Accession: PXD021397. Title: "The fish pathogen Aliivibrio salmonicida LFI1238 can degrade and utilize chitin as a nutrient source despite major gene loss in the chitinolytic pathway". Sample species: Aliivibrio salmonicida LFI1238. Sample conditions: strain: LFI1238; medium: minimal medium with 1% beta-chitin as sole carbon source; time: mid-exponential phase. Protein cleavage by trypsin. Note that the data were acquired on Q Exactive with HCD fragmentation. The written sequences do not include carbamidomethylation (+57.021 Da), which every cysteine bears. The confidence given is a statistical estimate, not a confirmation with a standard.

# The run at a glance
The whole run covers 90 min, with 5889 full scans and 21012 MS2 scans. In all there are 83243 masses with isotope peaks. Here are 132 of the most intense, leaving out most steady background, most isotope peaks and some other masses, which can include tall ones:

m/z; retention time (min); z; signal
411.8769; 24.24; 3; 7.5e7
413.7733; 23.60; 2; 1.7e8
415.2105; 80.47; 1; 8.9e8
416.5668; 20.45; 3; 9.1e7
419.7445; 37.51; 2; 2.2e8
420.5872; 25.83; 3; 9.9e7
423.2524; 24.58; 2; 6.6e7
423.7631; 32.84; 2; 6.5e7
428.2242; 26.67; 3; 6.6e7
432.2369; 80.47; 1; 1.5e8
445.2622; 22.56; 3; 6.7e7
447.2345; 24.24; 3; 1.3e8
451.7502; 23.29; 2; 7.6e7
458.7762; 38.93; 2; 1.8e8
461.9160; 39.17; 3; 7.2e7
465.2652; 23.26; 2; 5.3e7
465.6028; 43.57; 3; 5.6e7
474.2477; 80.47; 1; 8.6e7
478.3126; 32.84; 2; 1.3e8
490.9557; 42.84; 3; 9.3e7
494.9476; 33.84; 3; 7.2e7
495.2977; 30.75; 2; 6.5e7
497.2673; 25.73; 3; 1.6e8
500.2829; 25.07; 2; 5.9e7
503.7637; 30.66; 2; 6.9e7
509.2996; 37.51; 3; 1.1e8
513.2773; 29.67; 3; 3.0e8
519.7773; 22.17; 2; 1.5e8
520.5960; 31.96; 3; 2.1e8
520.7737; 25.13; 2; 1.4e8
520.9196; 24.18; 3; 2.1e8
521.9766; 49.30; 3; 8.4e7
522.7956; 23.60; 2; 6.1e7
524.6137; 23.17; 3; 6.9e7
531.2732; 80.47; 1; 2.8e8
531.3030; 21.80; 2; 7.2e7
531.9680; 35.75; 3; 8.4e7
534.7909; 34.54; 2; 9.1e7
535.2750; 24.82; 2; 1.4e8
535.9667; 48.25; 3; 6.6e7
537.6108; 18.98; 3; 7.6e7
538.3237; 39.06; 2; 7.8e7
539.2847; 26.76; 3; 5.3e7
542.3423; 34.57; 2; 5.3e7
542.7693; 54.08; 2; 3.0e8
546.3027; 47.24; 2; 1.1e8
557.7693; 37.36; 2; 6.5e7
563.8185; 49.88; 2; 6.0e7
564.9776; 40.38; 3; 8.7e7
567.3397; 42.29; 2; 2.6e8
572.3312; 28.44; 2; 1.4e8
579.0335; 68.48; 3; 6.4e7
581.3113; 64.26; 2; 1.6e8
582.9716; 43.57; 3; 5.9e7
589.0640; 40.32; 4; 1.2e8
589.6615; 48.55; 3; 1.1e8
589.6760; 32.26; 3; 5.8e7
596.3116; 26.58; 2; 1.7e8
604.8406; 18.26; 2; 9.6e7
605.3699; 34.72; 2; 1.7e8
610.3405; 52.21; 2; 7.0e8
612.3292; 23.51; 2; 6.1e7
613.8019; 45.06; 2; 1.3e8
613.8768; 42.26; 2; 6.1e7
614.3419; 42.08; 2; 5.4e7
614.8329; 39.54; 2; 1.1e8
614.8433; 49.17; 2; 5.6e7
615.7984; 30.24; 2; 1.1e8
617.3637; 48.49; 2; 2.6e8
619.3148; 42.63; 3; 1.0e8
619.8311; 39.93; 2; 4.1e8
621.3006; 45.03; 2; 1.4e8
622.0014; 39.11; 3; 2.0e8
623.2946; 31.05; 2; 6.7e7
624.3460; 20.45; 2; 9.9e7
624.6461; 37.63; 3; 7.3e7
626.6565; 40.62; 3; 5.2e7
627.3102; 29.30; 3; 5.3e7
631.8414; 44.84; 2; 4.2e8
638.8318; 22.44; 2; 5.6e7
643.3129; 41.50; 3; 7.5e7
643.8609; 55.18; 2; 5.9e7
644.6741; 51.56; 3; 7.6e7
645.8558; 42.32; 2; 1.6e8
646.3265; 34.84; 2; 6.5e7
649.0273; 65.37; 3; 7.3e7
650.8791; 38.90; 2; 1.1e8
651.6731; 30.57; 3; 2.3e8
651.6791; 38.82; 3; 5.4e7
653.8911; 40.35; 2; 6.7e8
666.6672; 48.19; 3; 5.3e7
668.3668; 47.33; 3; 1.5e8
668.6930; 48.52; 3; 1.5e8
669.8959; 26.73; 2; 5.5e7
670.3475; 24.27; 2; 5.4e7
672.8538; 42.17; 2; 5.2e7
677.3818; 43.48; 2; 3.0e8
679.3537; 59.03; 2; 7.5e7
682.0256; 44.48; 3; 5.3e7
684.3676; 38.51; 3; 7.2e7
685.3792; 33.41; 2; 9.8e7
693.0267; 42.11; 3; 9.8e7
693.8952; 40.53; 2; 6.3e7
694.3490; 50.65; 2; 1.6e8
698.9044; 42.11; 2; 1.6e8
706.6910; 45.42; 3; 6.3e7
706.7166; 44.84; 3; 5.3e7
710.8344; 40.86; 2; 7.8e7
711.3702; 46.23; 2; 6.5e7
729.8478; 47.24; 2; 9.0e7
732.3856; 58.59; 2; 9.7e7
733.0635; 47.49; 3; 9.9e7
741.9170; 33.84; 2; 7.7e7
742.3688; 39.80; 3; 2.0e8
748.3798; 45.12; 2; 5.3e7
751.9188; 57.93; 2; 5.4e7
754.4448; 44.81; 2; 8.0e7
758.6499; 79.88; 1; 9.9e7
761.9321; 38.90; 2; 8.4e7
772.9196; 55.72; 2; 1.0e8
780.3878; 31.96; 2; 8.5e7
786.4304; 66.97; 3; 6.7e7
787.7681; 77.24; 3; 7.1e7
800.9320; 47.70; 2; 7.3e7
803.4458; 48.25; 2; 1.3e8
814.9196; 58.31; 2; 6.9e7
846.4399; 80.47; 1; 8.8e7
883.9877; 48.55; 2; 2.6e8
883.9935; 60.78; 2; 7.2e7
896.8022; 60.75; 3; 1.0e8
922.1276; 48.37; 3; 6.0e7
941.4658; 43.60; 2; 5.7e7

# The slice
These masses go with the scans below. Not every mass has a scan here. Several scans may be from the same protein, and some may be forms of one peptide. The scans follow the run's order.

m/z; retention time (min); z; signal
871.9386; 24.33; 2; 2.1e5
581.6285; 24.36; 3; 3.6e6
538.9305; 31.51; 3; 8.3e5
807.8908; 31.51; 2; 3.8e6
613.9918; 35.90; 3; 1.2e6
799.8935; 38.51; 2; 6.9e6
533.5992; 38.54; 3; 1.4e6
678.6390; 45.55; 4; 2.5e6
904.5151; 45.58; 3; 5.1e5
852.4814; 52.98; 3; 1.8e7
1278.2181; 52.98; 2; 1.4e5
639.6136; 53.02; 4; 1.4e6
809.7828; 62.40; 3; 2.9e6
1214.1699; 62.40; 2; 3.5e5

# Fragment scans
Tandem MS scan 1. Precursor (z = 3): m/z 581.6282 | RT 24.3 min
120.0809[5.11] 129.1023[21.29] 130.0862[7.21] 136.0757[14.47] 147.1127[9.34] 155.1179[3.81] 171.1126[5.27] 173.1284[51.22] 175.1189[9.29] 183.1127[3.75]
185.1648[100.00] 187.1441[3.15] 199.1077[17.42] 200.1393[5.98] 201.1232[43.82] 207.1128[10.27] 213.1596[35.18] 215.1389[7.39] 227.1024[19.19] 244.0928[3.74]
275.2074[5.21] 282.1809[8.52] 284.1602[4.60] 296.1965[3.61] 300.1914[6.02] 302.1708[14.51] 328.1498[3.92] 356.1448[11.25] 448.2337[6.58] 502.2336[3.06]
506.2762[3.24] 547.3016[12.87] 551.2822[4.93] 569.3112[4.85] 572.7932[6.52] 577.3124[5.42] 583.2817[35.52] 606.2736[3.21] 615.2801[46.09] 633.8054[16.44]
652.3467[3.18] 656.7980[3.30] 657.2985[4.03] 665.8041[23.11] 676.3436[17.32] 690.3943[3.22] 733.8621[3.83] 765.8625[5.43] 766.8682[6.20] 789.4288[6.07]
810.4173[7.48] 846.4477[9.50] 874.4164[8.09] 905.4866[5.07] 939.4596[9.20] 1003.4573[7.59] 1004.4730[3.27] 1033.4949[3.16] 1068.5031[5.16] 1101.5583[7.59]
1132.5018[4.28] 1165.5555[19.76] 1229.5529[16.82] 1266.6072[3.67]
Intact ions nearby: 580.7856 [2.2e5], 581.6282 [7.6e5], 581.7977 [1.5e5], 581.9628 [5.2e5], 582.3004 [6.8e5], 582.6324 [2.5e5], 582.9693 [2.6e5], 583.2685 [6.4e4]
Candidates: {"VLSITPEESAM(+15.99)FM(+15.99)KK": 0.99}
Ion assignments: [(120.0809, "F immonium"), (129.1023, "y1-18"), (130.0862, "y1-17"), (147.1127, "y1"), (185.1648, "a2"), (213.1596, "b2"), (275.2074, "y2"), (282.1809, "b3-18"), (284.1602, "SIT-18 internal"), (300.1914, "b3"), (302.1708, "SIT internal"), (328.1498, "TPE internal"), (356.1448, "PEE internal"), (502.2336, "y8^2"), (569.3112, "y4"), (583.2817, "y10-64^2"), (606.2736, "y10-18^2"), (615.2801, "y10^2"), (633.8054, "y11-64^2"), (652.3467, "y5-64"), (656.7980, "y11-18^2"), (657.2985, "y11-18^2 13C"), (665.8041, "y11^2"), (733.8621, "y13-64^2"), (765.8625, "y13^2"), (810.4173, "y7-64"), (874.4164, "y7"), (939.4596, "y8-64"), (1003.4573, "y8"), (1068.5031, "y9-64"), (1132.5018, "y9"), (1165.5555, "y10-64"), (1229.5529, "y10"), (1266.6072, "y11-64")]
Probable co-eluting peptide: LVKNEQDELEVCLR [z=3] - y1 175.1189, y3 448.2337, y4 547.3016, y5 676.3436, y6 789.4288, y8 1033.4949

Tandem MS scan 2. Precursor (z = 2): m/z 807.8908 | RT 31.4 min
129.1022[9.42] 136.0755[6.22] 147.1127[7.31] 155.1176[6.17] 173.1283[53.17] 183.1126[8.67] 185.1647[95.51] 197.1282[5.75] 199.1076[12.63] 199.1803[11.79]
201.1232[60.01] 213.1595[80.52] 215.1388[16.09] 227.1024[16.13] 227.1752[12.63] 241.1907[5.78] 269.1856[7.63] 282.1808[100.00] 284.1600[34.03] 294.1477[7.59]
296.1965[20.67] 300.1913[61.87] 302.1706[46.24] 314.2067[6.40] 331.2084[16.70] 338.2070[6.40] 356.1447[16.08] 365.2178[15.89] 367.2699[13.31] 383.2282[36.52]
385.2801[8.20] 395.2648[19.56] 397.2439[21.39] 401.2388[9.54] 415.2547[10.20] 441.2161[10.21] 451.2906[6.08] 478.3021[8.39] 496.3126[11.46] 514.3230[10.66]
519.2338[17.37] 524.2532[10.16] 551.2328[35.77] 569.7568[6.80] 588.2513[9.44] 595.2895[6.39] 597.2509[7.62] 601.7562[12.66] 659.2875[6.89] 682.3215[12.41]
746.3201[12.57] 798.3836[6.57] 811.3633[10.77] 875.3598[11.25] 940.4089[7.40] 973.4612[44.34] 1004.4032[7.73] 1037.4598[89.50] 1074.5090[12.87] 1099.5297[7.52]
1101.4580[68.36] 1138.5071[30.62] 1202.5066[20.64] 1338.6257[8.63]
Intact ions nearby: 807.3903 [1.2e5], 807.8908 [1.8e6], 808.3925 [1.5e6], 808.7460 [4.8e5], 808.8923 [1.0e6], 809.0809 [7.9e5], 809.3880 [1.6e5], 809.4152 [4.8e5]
Against scan 1, this peptide measures about 128.10 Da lighter. Shared peaks include that scan's b2, b3 and y1. Moved by the same mass: scan 1's y4 to 441.2161 (y3 here), y7 to 746.3201 (y6 here), y8 to 875.3598 (y7 here), y9 to 1004.4032 (y8 here), y10 to 1101.4580 (y9 here).
Candidates: {"VLSITPEESAM(+15.99)FM(+15.99)K": 0.99}
Ion assignments: [(129.1022, "y1-18"), (147.1127, "y1"), (173.1283, "LS-28 internal"), (183.1126, "LS-18 internal"), (185.1647, "a2"), (197.1282, "IT-18 internal"), (199.1076, "TP internal"), (201.1232, "LS internal"), (213.1595, "b2"), (215.1388, "IT internal"), (227.1024, "PE internal"), (282.1808, "b3-18"), (284.1600, "SIT-18 internal"), (294.1477, "y2"), (296.1965, "LSI-18 internal"), (300.1913, "b3"), (302.1706, "SIT internal"), (314.2067, "LSI internal"), (356.1447, "PEE internal"), (395.2648, "b4-18"), (415.2547, "LSIT internal"), (441.2161, "y3"), (496.3126, "b5-18"), (514.3230, "b5"), (519.2338, "y9-64^2"), (524.2532, "y4-64"), (551.2328, "y9^2"), (569.7568, "y10-64^2"), (588.2513, "y4"), (595.2895, "y5-64"), (601.7562, "y10^2"), (659.2875, "y5"), (682.3215, "y6-64"), (746.3201, "y6"), (811.3633, "y7-64"), (875.3598, "y7"), (940.4089, "y8-64"), (1004.4032, "y8"), (1037.4598, "y9-64"), (1101.4580, "y9"), (1138.5071, "y10-64"), (1202.5066, "y10"), (1338.6257, "y12-64")]

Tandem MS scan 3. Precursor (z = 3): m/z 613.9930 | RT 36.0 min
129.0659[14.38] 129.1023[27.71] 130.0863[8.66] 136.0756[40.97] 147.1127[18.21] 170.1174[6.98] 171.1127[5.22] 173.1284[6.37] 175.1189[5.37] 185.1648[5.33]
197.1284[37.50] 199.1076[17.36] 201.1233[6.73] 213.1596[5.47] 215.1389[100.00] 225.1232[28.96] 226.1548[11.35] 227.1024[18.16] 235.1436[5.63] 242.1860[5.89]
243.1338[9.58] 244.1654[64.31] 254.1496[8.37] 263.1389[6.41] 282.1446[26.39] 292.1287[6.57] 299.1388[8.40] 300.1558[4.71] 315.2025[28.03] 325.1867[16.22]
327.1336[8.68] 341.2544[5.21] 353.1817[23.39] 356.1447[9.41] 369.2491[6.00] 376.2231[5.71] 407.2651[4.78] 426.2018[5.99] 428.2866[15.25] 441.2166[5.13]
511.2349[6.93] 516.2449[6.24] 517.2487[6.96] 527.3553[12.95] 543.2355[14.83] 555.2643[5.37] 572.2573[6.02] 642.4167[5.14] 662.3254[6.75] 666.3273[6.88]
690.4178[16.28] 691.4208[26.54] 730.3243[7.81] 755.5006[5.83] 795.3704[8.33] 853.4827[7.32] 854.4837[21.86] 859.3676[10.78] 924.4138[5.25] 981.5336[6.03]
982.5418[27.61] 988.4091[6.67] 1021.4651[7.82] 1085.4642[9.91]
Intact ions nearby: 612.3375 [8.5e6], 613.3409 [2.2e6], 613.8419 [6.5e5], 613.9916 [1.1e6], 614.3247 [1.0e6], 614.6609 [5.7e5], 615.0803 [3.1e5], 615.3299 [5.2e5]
Candidates: {"IKVLSITPEESAMFM(+15.99)K": 0.85, "IKVLSITPEESAM(+15.99)FMK": 0.05}
Ion assignments under the best match: [(129.1023, "y1-18"), (130.0863, "y1-17"), (147.1127, "y1"), (242.1860, "b2"), (341.2544, "b3"), (369.2491, "b7-18^2"), (441.2166, "y3"), (511.2349, "y9-64^2"), (543.2355, "y9^2"), (572.2573, "y4"), (666.3273, "y6-64"), (730.3243, "y6"), (755.5006, "b7"), (795.3704, "y7-64"), (859.3676, "y7"), (924.4138, "y8-64"), (988.4091, "y8"), (1021.4651, "y9-64"), (1085.4642, "y9")]

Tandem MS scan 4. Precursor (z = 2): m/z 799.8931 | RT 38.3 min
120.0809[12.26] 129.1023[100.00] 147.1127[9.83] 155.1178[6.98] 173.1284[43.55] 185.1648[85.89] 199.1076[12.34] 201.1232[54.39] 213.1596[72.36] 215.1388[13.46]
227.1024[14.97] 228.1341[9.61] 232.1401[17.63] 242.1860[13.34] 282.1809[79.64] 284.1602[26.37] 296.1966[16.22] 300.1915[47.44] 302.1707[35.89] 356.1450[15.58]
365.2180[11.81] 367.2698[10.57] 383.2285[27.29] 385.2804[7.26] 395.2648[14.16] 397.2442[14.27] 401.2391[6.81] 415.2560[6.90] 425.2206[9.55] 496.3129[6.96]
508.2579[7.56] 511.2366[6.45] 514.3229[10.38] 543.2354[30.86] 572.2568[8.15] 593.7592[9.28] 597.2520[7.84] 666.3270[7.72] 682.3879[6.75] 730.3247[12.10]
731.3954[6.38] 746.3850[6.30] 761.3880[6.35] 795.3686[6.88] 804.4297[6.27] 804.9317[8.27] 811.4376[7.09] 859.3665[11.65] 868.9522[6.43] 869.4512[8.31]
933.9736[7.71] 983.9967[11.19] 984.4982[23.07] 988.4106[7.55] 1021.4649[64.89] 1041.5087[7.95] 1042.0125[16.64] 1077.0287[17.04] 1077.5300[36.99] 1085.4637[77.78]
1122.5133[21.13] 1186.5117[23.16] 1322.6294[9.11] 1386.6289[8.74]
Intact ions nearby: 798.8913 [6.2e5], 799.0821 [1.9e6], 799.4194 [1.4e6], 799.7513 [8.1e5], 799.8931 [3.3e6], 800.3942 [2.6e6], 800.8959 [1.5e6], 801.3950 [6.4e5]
Against scan 2, the neutral mass is about 16.00 Da lighter. The peaks in common include that scan's b2, b3, b5 and y1. Shifted by that mass: that scan's y3 to 425.2206, y4 to 572.2568, y6 to 730.3247, y7 to 859.3665, y8 to 988.4106.
Candidates: {"VLSITPEESAM(+15.99)FMK": 0.90, "VLSITPEESAMFM(+15.99)K": 0.05}
Ion assignments under the best match: [(120.0809, "F immonium"), (129.1023, "y1-18"), (147.1127, "y1"), (173.1284, "LS-28 internal"), (185.1648, "a2"), (199.1076, "TP internal"), (201.1232, "LS internal"), (213.1596, "b2"), (215.1388, "IT internal"), (227.1024, "PE internal"), (282.1809, "b3-18"), (284.1602, "SIT-18 internal"), (300.1915, "b3"), (302.1707, "SIT internal"), (356.1450, "PEE internal"), (395.2648, "b4-18"), (415.2560, "LSIT internal"), (425.2206, "y3"), (496.3129, "b5-18"), (508.2579, "y4-64"), (511.2366, "y9-64^2"), (514.3229, "b5"), (543.2354, "y9^2"), (572.2568, "y4"), (593.7592, "y10^2"), (666.3270, "y6-64"), (730.3247, "y6"), (795.3686, "y7-64"), (859.3665, "y7"), (988.4106, "y8"), (1021.4649, "y9-64"), (1085.4637, "y9"), (1122.5133, "y10-64"), (1186.5117, "y10"), (1322.6294, "y12-64"), (1386.6289, "y12")]

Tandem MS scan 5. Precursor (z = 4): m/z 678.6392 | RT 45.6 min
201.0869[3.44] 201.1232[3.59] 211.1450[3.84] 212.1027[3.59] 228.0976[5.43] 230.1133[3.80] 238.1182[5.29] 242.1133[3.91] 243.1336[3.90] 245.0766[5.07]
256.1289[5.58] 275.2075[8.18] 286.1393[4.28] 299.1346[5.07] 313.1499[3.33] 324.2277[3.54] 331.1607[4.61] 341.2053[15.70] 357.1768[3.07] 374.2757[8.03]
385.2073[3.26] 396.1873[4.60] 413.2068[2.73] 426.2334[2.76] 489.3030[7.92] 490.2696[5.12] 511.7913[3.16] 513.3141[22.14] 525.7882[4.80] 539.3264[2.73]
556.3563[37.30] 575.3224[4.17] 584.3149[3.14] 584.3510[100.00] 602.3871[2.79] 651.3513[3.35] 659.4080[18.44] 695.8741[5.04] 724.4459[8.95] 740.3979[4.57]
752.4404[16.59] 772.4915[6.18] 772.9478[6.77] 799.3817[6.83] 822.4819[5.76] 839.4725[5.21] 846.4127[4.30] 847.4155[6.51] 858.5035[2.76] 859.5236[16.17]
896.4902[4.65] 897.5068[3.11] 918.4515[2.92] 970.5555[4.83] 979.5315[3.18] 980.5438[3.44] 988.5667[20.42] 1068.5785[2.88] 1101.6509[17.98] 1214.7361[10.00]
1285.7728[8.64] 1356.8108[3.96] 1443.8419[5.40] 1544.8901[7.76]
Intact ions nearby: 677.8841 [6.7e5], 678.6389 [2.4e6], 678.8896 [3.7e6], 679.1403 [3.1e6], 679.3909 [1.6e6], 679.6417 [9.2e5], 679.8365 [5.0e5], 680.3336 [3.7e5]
Candidates: {"RVSLGAPASGTAVTSAALLESLGIDVKK": 0.99}
Ion assignments: [(201.1232, "SL internal"), (212.1027, "GTA-18 internal"), (230.1133, "GTA internal"), (238.1182, "PAS-18 internal"), (243.1336, "LE internal"), (256.1289, "PAS internal"), (275.2075, "y2"), (286.1393, "GID internal"), (313.1499, "PASG internal"), (331.1607, "TSAA internal"), (341.2053, "b7^2"), (374.2757, "y3"), (385.2073, "GIDV internal"), (489.3030, "y4"), (490.2696, "b11-18^2"), (513.3141, "b5"), (525.7882, "b12-18^2"), (556.3563, "a6"), (575.3224, "b13-18^2"), (584.3510, "b6"), (602.3871, "y5"), (659.4080, "y6"), (724.4459, "a8"), (740.3979, "b17-18^2"), (752.4404, "b8"), (772.4915, "y7"), (772.9478, "y15^2"), (822.4819, "y16^2"), (839.4725, "b9"), (859.5236, "y8"), (896.4902, "b10"), (970.5555, "y9-18"), (979.5315, "b11-18"), (980.5438, "y20^2"), (988.5667, "y9"), (1068.5785, "b12"), (1101.6509, "y10"), (1214.7361, "y11"), (1285.7728, "y12"), (1356.8108, "y13"), (1443.8419, "y14"), (1544.8901, "y15")]

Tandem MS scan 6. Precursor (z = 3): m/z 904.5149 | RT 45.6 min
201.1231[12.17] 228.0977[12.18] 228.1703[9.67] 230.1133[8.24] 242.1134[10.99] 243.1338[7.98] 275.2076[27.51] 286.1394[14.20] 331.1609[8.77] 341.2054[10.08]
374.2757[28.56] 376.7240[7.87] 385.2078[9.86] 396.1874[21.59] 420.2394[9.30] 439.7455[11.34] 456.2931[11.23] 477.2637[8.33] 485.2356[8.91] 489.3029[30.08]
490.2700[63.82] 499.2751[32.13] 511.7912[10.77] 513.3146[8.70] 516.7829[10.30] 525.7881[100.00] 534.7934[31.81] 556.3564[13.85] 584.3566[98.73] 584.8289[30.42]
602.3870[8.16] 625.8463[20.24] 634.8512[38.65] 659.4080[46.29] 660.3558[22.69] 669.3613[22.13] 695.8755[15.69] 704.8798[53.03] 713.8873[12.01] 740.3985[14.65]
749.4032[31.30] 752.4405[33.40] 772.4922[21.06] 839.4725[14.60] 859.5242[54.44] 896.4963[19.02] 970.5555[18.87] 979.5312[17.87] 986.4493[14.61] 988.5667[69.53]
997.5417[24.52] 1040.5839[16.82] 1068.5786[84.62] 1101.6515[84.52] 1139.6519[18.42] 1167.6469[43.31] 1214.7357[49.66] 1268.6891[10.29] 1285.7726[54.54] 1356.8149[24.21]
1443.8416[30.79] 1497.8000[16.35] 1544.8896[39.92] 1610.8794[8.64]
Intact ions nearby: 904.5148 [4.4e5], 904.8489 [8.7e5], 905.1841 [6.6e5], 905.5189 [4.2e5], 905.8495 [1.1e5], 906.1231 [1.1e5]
Same neutral mass as scan 5, in a different charge state and at about the same time. Shared peaks include scan 5's y8, y9, y10, y11, y12, y13, y14 and y15.
Candidates: {"RVSLGAPASGTAVTSAALLESLGIDVKK": 0.99}
Ion assignments: [(201.1231, "SL internal"), (228.1703, "VK internal"), (230.1133, "GTA internal"), (243.1338, "LE internal"), (275.2076, "y2"), (286.1394, "GID internal"), (331.1609, "TSAA internal"), (341.2054, "b7^2"), (374.2757, "y3"), (376.7240, "b8^2"), (385.2078, "GIDV internal"), (420.2394, "b9^2"), (439.7455, "b10-18^2"), (456.2931, "b4"), (485.2356, "PASGTA internal"), (489.3029, "y4"), (490.2700, "b11-18^2"), (499.2751, "b11^2"), (513.3146, "b5"), (525.7881, "b12-18^2"), (534.7934, "b12^2"), (556.3564, "a6"), (584.3566, "b6"), (602.3870, "y5"), (625.8463, "b14-18^2"), (634.8512, "b14^2"), (659.4080, "y6"), (669.3613, "b15-18^2"), (704.8798, "b16-18^2"), (713.8873, "b16^2"), (740.3985, "b17-18^2"), (749.4032, "b17^2"), (752.4405, "b8"), (772.4922, "y7"), (839.4725, "b9"), (859.5242, "y8"), (896.4963, "b10"), (970.5555, "y9-18"), (979.5312, "b11-18"), (988.5667, "y9"), (997.5417, "b11"), (1040.5839, "a12"), (1068.5786, "b12"), (1101.6515, "y10"), (1139.6519, "a13"), (1167.6469, "b13"), (1214.7357, "y11"), (1268.6891, "b14"), (1285.7726, "y12"), (1356.8149, "y13"), (1443.8416, "y14"), (1497.8000, "b17"), (1544.8896, "y15"), (1610.8794, "b18")]

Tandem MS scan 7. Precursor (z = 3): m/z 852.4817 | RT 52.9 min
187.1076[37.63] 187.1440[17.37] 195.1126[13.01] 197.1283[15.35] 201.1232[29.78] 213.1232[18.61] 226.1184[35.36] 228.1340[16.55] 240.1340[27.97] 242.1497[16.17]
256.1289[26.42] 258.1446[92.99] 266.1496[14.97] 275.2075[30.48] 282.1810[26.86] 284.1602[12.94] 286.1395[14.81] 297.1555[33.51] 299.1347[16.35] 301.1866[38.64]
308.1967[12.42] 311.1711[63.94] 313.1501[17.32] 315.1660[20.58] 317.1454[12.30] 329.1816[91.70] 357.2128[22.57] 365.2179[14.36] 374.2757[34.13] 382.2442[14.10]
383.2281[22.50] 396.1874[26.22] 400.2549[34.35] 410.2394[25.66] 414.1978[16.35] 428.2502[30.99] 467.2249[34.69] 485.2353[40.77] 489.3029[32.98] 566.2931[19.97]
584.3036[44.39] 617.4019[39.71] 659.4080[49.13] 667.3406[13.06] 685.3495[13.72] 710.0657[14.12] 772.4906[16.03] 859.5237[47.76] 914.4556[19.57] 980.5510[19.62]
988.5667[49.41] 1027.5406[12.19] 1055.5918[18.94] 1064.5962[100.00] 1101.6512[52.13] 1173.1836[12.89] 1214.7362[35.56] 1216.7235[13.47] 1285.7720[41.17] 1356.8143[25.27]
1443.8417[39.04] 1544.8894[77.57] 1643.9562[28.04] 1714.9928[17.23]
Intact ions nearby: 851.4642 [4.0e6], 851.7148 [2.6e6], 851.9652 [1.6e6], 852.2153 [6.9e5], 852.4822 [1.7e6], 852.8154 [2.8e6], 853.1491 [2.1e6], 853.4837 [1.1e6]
Relative to scan 6, the neutral mass is about 156.10 Da lighter. The peaks in common include that scan's y8, y9, y10, y11, y12, y13, y14 and y15. Shifted by that mass: that scan's b5 to 357.2128 (b4 here), b6 to 428.2502 (b5 here).
Candidates: {"VSLGAPASGTAVTSAALLESLGIDVKK": 0.99}
Ion assignments: [(187.1076, "b2"), (201.1232, "SL internal"), (226.1184, "GAP internal"), (240.1340, "APA internal"), (242.1497, "LGA internal"), (256.1289, "PAS internal"), (258.1446, "SLG internal"), (275.2075, "y2"), (282.1810, "b3-18"), (286.1395, "GID internal"), (297.1555, "GAPA internal"), (313.1501, "PASG internal"), (317.1454, "ASGT internal"), (329.1816, "SLGA internal"), (357.2128, "b4"), (374.2757, "y3"), (400.2549, "a5"), (410.2394, "b5-18"), (414.1978, "PASGT internal"), (428.2502, "b5"), (485.2353, "PASGTA internal"), (489.3029, "y4"), (659.4080, "y6"), (772.4906, "y7"), (859.5237, "y8"), (980.5510, "y20^2"), (988.5667, "y9"), (1055.5918, "y22-18^2"), (1064.5962, "y22^2"), (1101.6512, "y10"), (1214.7362, "y11"), (1285.7720, "y12"), (1356.8143, "y13"), (1443.8417, "y14"), (1544.8894, "y15"), (1643.9562, "y16"), (1714.9928, "y17")]

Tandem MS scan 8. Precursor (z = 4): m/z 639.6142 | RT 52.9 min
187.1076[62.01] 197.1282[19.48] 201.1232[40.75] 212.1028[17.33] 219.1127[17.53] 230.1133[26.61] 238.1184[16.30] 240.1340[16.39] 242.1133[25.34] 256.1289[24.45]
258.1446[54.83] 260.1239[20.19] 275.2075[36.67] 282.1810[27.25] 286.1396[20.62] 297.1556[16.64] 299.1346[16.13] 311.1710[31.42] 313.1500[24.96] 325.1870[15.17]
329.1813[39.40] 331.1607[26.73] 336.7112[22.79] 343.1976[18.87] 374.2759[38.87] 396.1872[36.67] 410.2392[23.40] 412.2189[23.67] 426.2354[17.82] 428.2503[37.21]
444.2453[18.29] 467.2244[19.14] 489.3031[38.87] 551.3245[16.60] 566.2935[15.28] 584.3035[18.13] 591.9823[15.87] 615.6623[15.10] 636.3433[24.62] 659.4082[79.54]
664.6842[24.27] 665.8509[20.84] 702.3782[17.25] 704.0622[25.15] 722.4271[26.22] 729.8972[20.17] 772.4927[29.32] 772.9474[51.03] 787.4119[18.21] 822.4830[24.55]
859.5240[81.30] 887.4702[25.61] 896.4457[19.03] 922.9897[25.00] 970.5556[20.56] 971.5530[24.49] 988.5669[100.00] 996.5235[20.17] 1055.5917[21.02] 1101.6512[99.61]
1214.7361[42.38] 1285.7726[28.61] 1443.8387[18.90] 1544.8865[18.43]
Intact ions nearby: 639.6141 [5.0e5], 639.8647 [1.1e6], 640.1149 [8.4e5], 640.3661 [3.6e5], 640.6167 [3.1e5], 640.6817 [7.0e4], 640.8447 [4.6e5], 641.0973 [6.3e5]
The same neutral mass as scan 7, at another charge and at about the same time. The peaks in common include that scan's y7, y8, y9, y10, y11, y12, y14 and y15.
Candidates: {"VSLGAPASGTAVTSAALLESLGIDVKK": 0.99}
Ion assignments: [(187.1076, "b2"), (201.1232, "SL internal"), (212.1028, "GTA-18 internal"), (230.1133, "GTA internal"), (238.1184, "PAS-18 internal"), (240.1340, "APA internal"), (242.1133, "TSA-18 internal"), (256.1289, "PAS internal"), (258.1446, "SLG internal"), (260.1239, "TSA internal"), (275.2075, "y2"), (282.1810, "b3-18"), (286.1396, "GID internal"), (297.1556, "GAPA internal"), (313.1500, "PASG internal"), (329.1813, "SLGA internal"), (331.1607, "TSAA internal"), (343.1976, "DVK internal"), (374.2759, "y3"), (410.2392, "b5-18"), (428.2503, "b5"), (489.3031, "y4"), (551.3245, "y10^2"), (659.4082, "y6"), (722.4271, "y14^2"), (772.4927, "y7"), (772.9474, "y15^2"), (822.4830, "y16^2"), (859.5240, "y8"), (970.5556, "y9-18"), (971.5530, "y9-18 13C"), (988.5669, "y9"), (1055.5917, "y22-18^2"), (1101.6512, "y10"), (1214.7361, "y11"), (1285.7726, "y12"), (1443.8387, "y14"), (1544.8865, "y15")]

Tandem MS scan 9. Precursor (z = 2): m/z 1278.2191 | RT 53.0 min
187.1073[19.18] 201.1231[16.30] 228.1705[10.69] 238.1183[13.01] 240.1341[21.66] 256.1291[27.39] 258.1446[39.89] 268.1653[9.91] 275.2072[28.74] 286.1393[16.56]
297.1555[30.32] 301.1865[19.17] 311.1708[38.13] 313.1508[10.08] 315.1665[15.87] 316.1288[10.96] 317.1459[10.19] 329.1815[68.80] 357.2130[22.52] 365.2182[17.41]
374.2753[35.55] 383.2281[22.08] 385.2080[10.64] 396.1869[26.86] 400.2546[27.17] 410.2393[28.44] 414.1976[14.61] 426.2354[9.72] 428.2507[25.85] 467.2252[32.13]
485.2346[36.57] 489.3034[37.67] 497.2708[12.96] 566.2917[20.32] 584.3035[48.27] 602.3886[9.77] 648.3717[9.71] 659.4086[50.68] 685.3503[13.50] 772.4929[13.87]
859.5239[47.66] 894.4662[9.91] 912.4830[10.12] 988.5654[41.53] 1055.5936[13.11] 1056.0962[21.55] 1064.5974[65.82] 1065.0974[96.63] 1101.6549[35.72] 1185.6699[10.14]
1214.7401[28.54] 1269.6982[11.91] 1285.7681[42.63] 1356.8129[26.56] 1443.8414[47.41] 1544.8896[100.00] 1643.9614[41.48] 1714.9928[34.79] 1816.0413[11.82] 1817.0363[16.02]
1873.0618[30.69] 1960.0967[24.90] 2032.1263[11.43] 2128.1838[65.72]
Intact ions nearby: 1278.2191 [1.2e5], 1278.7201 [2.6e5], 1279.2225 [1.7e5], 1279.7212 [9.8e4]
Same neutral mass as scan 7, in a different charge state and at about the same time. Shared peaks include that scan's y11, y12, y13, y14, y15, y16, y17 and y22^2.
Candidates: {"VSLGAPASGTAVTSAALLESLGIDVKK": 0.99}
Ion assignments: [(187.1073, "b2"), (201.1231, "SL internal"), (228.1705, "VK internal"), (238.1183, "PAS-18 internal"), (240.1341, "APA internal"), (256.1291, "PAS internal"), (258.1446, "SLG internal"), (275.2072, "y2"), (286.1393, "GID internal"), (297.1555, "GAPA internal"), (313.1508, "PASG internal"), (317.1459, "ASGT internal"), (329.1815, "SLGA internal"), (357.2130, "b4"), (374.2753, "y3"), (385.2080, "GIDV internal"), (400.2546, "a5"), (410.2393, "b5-18"), (414.1976, "PASGT internal"), (428.2507, "b5"), (485.2346, "PASGTA internal"), (489.3034, "y4"), (602.3886, "y5"), (659.4086, "y6"), (772.4929, "y7"), (859.5239, "y8"), (894.4662, "b11-18"), (912.4830, "b11"), (988.5654, "y9"), (1055.5936, "y22-18^2"), (1056.0962, "y22-18^2 13C"), (1064.5974, "y22^2"), (1065.0974, "y22^2 13C"), (1101.6549, "y10"), (1214.7401, "y11"), (1269.6982, "prec-17^2"), (1285.7681, "y12"), (1356.8129, "y13"), (1443.8414, "y14"), (1544.8896, "y15"), (1643.9614, "y16"), (1714.9928, "y17"), (1816.0413, "y18"), (1817.0363, "y18 13C"), (1873.0618, "y19"), (1960.0967, "y20"), (2128.1838, "y22")]

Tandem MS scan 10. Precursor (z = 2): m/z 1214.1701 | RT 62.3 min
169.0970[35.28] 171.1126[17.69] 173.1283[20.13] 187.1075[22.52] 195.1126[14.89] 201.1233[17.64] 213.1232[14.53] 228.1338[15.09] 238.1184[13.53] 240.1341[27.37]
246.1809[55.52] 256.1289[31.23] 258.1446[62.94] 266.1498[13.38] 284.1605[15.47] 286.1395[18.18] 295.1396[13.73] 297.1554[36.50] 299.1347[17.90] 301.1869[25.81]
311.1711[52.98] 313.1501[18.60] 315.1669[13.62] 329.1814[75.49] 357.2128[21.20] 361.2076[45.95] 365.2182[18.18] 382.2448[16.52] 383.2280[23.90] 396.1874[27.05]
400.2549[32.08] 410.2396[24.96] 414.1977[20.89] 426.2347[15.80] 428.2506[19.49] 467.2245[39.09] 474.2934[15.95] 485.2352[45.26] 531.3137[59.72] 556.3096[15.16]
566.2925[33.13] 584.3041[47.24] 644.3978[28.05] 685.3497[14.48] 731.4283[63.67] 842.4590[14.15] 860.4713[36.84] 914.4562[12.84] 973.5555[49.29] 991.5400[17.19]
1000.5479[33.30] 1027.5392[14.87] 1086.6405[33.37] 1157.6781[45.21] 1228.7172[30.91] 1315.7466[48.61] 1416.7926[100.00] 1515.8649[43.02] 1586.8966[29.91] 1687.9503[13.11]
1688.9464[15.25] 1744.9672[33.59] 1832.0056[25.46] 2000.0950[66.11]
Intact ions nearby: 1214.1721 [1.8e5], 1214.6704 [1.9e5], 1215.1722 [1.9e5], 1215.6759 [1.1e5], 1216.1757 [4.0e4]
Against scan 7, this peptide measures about 128.10 Da lighter. Recurring here: scan 7's b2, b4 and b5. Shifted by that mass: that scan's y3 to 246.1809 (y2 here), y4 to 361.2076 (y3 here), y6 to 531.3137 (y5 here), y7 to 644.3978 (y6 here), y8 to 731.4283 (y7 here).
Candidates: {"VSLGAPASGTAVTSAALLESLGIDVK": 0.99}
Ion assignments: [(169.0970, "b2-18"), (171.1126, "LG internal"), (173.1283, "SL-28 internal"), (187.1075, "b2"), (201.1233, "SL internal"), (238.1184, "PAS-18 internal"), (240.1341, "APA internal"), (246.1809, "y2"), (256.1289, "PAS internal"), (258.1446, "SLG internal"), (286.1395, "GID internal"), (297.1554, "GAPA internal"), (313.1501, "PASG internal"), (329.1814, "SLGA internal"), (357.2128, "b4"), (361.2076, "y3"), (400.2549, "a5"), (410.2396, "b5-18"), (414.1977, "PASGT internal"), (428.2506, "b5"), (474.2934, "y4"), (485.2352, "PASGTA internal"), (531.3137, "y5"), (644.3978, "y6"), (731.4283, "y7"), (842.4590, "y8-18"), (860.4713, "y8"), (973.5555, "y9"), (991.5400, "y21-18^2"), (1000.5479, "y21^2"), (1086.6405, "y10"), (1157.6781, "y11"), (1228.7172, "y12"), (1315.7466, "y13"), (1416.7926, "y14"), (1515.8649, "y15"), (1586.8966, "y16"), (1687.9503, "y17"), (1688.9464, "y17 13C"), (1744.9672, "y18"), (1832.0056, "y19"), (2000.0950, "y21")]

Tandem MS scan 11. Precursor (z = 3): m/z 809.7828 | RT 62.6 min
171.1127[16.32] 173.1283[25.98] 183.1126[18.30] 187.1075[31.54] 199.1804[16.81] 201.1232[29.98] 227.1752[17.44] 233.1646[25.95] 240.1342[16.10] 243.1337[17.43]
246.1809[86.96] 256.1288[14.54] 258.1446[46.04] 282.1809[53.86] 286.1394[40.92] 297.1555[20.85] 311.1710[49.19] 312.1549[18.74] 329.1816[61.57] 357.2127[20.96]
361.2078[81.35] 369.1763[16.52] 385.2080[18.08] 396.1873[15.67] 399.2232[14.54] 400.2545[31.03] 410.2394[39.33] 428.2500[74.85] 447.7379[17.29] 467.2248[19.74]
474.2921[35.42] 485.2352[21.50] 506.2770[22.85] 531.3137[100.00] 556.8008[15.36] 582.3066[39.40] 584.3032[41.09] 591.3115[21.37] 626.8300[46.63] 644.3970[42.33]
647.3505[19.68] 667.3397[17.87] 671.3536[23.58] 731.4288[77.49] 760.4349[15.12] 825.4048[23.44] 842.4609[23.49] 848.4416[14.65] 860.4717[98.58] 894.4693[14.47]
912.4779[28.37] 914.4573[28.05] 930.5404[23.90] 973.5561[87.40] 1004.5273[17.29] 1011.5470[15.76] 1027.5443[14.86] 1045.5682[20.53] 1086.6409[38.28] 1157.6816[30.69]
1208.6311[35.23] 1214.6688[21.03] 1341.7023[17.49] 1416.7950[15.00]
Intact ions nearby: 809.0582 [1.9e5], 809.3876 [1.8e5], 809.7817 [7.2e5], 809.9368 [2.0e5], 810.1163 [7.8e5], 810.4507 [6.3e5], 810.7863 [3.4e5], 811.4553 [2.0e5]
The same neutral mass as scan 10, at another charge and at about the same time. The peaks in common include that scan's y5, y6, y7, y8, y9, y10, y11 and y14.
Candidates: {"VSLGAPASGTAVTSAALLESLGIDVK": 0.99}
Ion assignments: [(171.1127, "LG internal"), (173.1283, "SL-28 internal"), (183.1126, "SL-18 internal"), (187.1075, "b2"), (199.1804, "LL-28 internal"), (201.1232, "SL internal"), (227.1752, "LL internal"), (240.1342, "APA internal"), (243.1337, "LE internal"), (246.1809, "y2"), (256.1288, "PAS internal"), (258.1446, "SLG internal"), (282.1809, "b3-18"), (286.1394, "GID internal"), (297.1555, "GAPA internal"), (329.1816, "SLGA internal"), (357.2127, "b4"), (361.2078, "y3"), (385.2080, "GIDV internal"), (399.2232, "LGID internal"), (400.2545, "a5"), (410.2394, "b5-18"), (428.2500, "b5"), (474.2921, "y4"), (485.2352, "PASGTA internal"), (531.3137, "y5"), (644.3970, "y6"), (731.4288, "y7"), (842.4609, "y8-18"), (860.4717, "y8"), (894.4693, "b11-18"), (912.4779, "b11"), (973.5561, "y9"), (1011.5470, "b12"), (1027.5443, "y22-17^2"), (1086.6409, "y10"), (1157.6816, "y11"), (1341.7023, "b16"), (1416.7950, "y14")]

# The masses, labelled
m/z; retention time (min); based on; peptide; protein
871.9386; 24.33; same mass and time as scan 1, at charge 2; VLSITPEESAM(+15.99)FM(+15.99)KK; Immunogenic protein (B6EJP9)
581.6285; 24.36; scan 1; VLSITPEESAM(+15.99)FM(+15.99)KK; Immunogenic protein (B6EJP9)
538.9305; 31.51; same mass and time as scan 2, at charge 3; VLSITPEESAM(+15.99)FM(+15.99)K; Immunogenic protein (B6EJP9)
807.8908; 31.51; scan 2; VLSITPEESAM(+15.99)FM(+15.99)K; Immunogenic protein (B6EJP9)
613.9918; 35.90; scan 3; IKVLSITPEESAMFM(+15.99)K (site uncertain); Immunogenic protein (B6EJP9)
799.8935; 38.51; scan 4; VLSITPEESAM(+15.99)FMK (site uncertain); Immunogenic protein (B6EJP9)
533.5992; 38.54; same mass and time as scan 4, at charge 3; VLSITPEESAM(+15.99)FMK (site uncertain); Immunogenic protein (B6EJP9)
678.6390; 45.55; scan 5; RVSLGAPASGTAVTSAALLESLGIDVKK; Immunogenic protein (B6EJP9)
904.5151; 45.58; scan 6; RVSLGAPASGTAVTSAALLESLGIDVKK; Immunogenic protein (B6EJP9)
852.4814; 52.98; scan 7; VSLGAPASGTAVTSAALLESLGIDVKK; Immunogenic protein (B6EJP9)
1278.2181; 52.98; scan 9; VSLGAPASGTAVTSAALLESLGIDVKK; Immunogenic protein (B6EJP9)
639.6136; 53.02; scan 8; VSLGAPASGTAVTSAALLESLGIDVKK; Immunogenic protein (B6EJP9)
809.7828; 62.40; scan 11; VSLGAPASGTAVTSAALLESLGIDVK; Immunogenic protein (B6EJP9)
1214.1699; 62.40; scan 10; VSLGAPASGTAVTSAALLESLGIDVK; Immunogenic protein (B6EJP9)

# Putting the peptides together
- Scans 1, 2, 3, 4, 5, 6, 7, 8, 9, 10 and 11: 6 peptides of Immunogenic protein (VSAL_I1229, B6EJP9). These scans cover residues 133-160 and 204-220 of its 310 residues.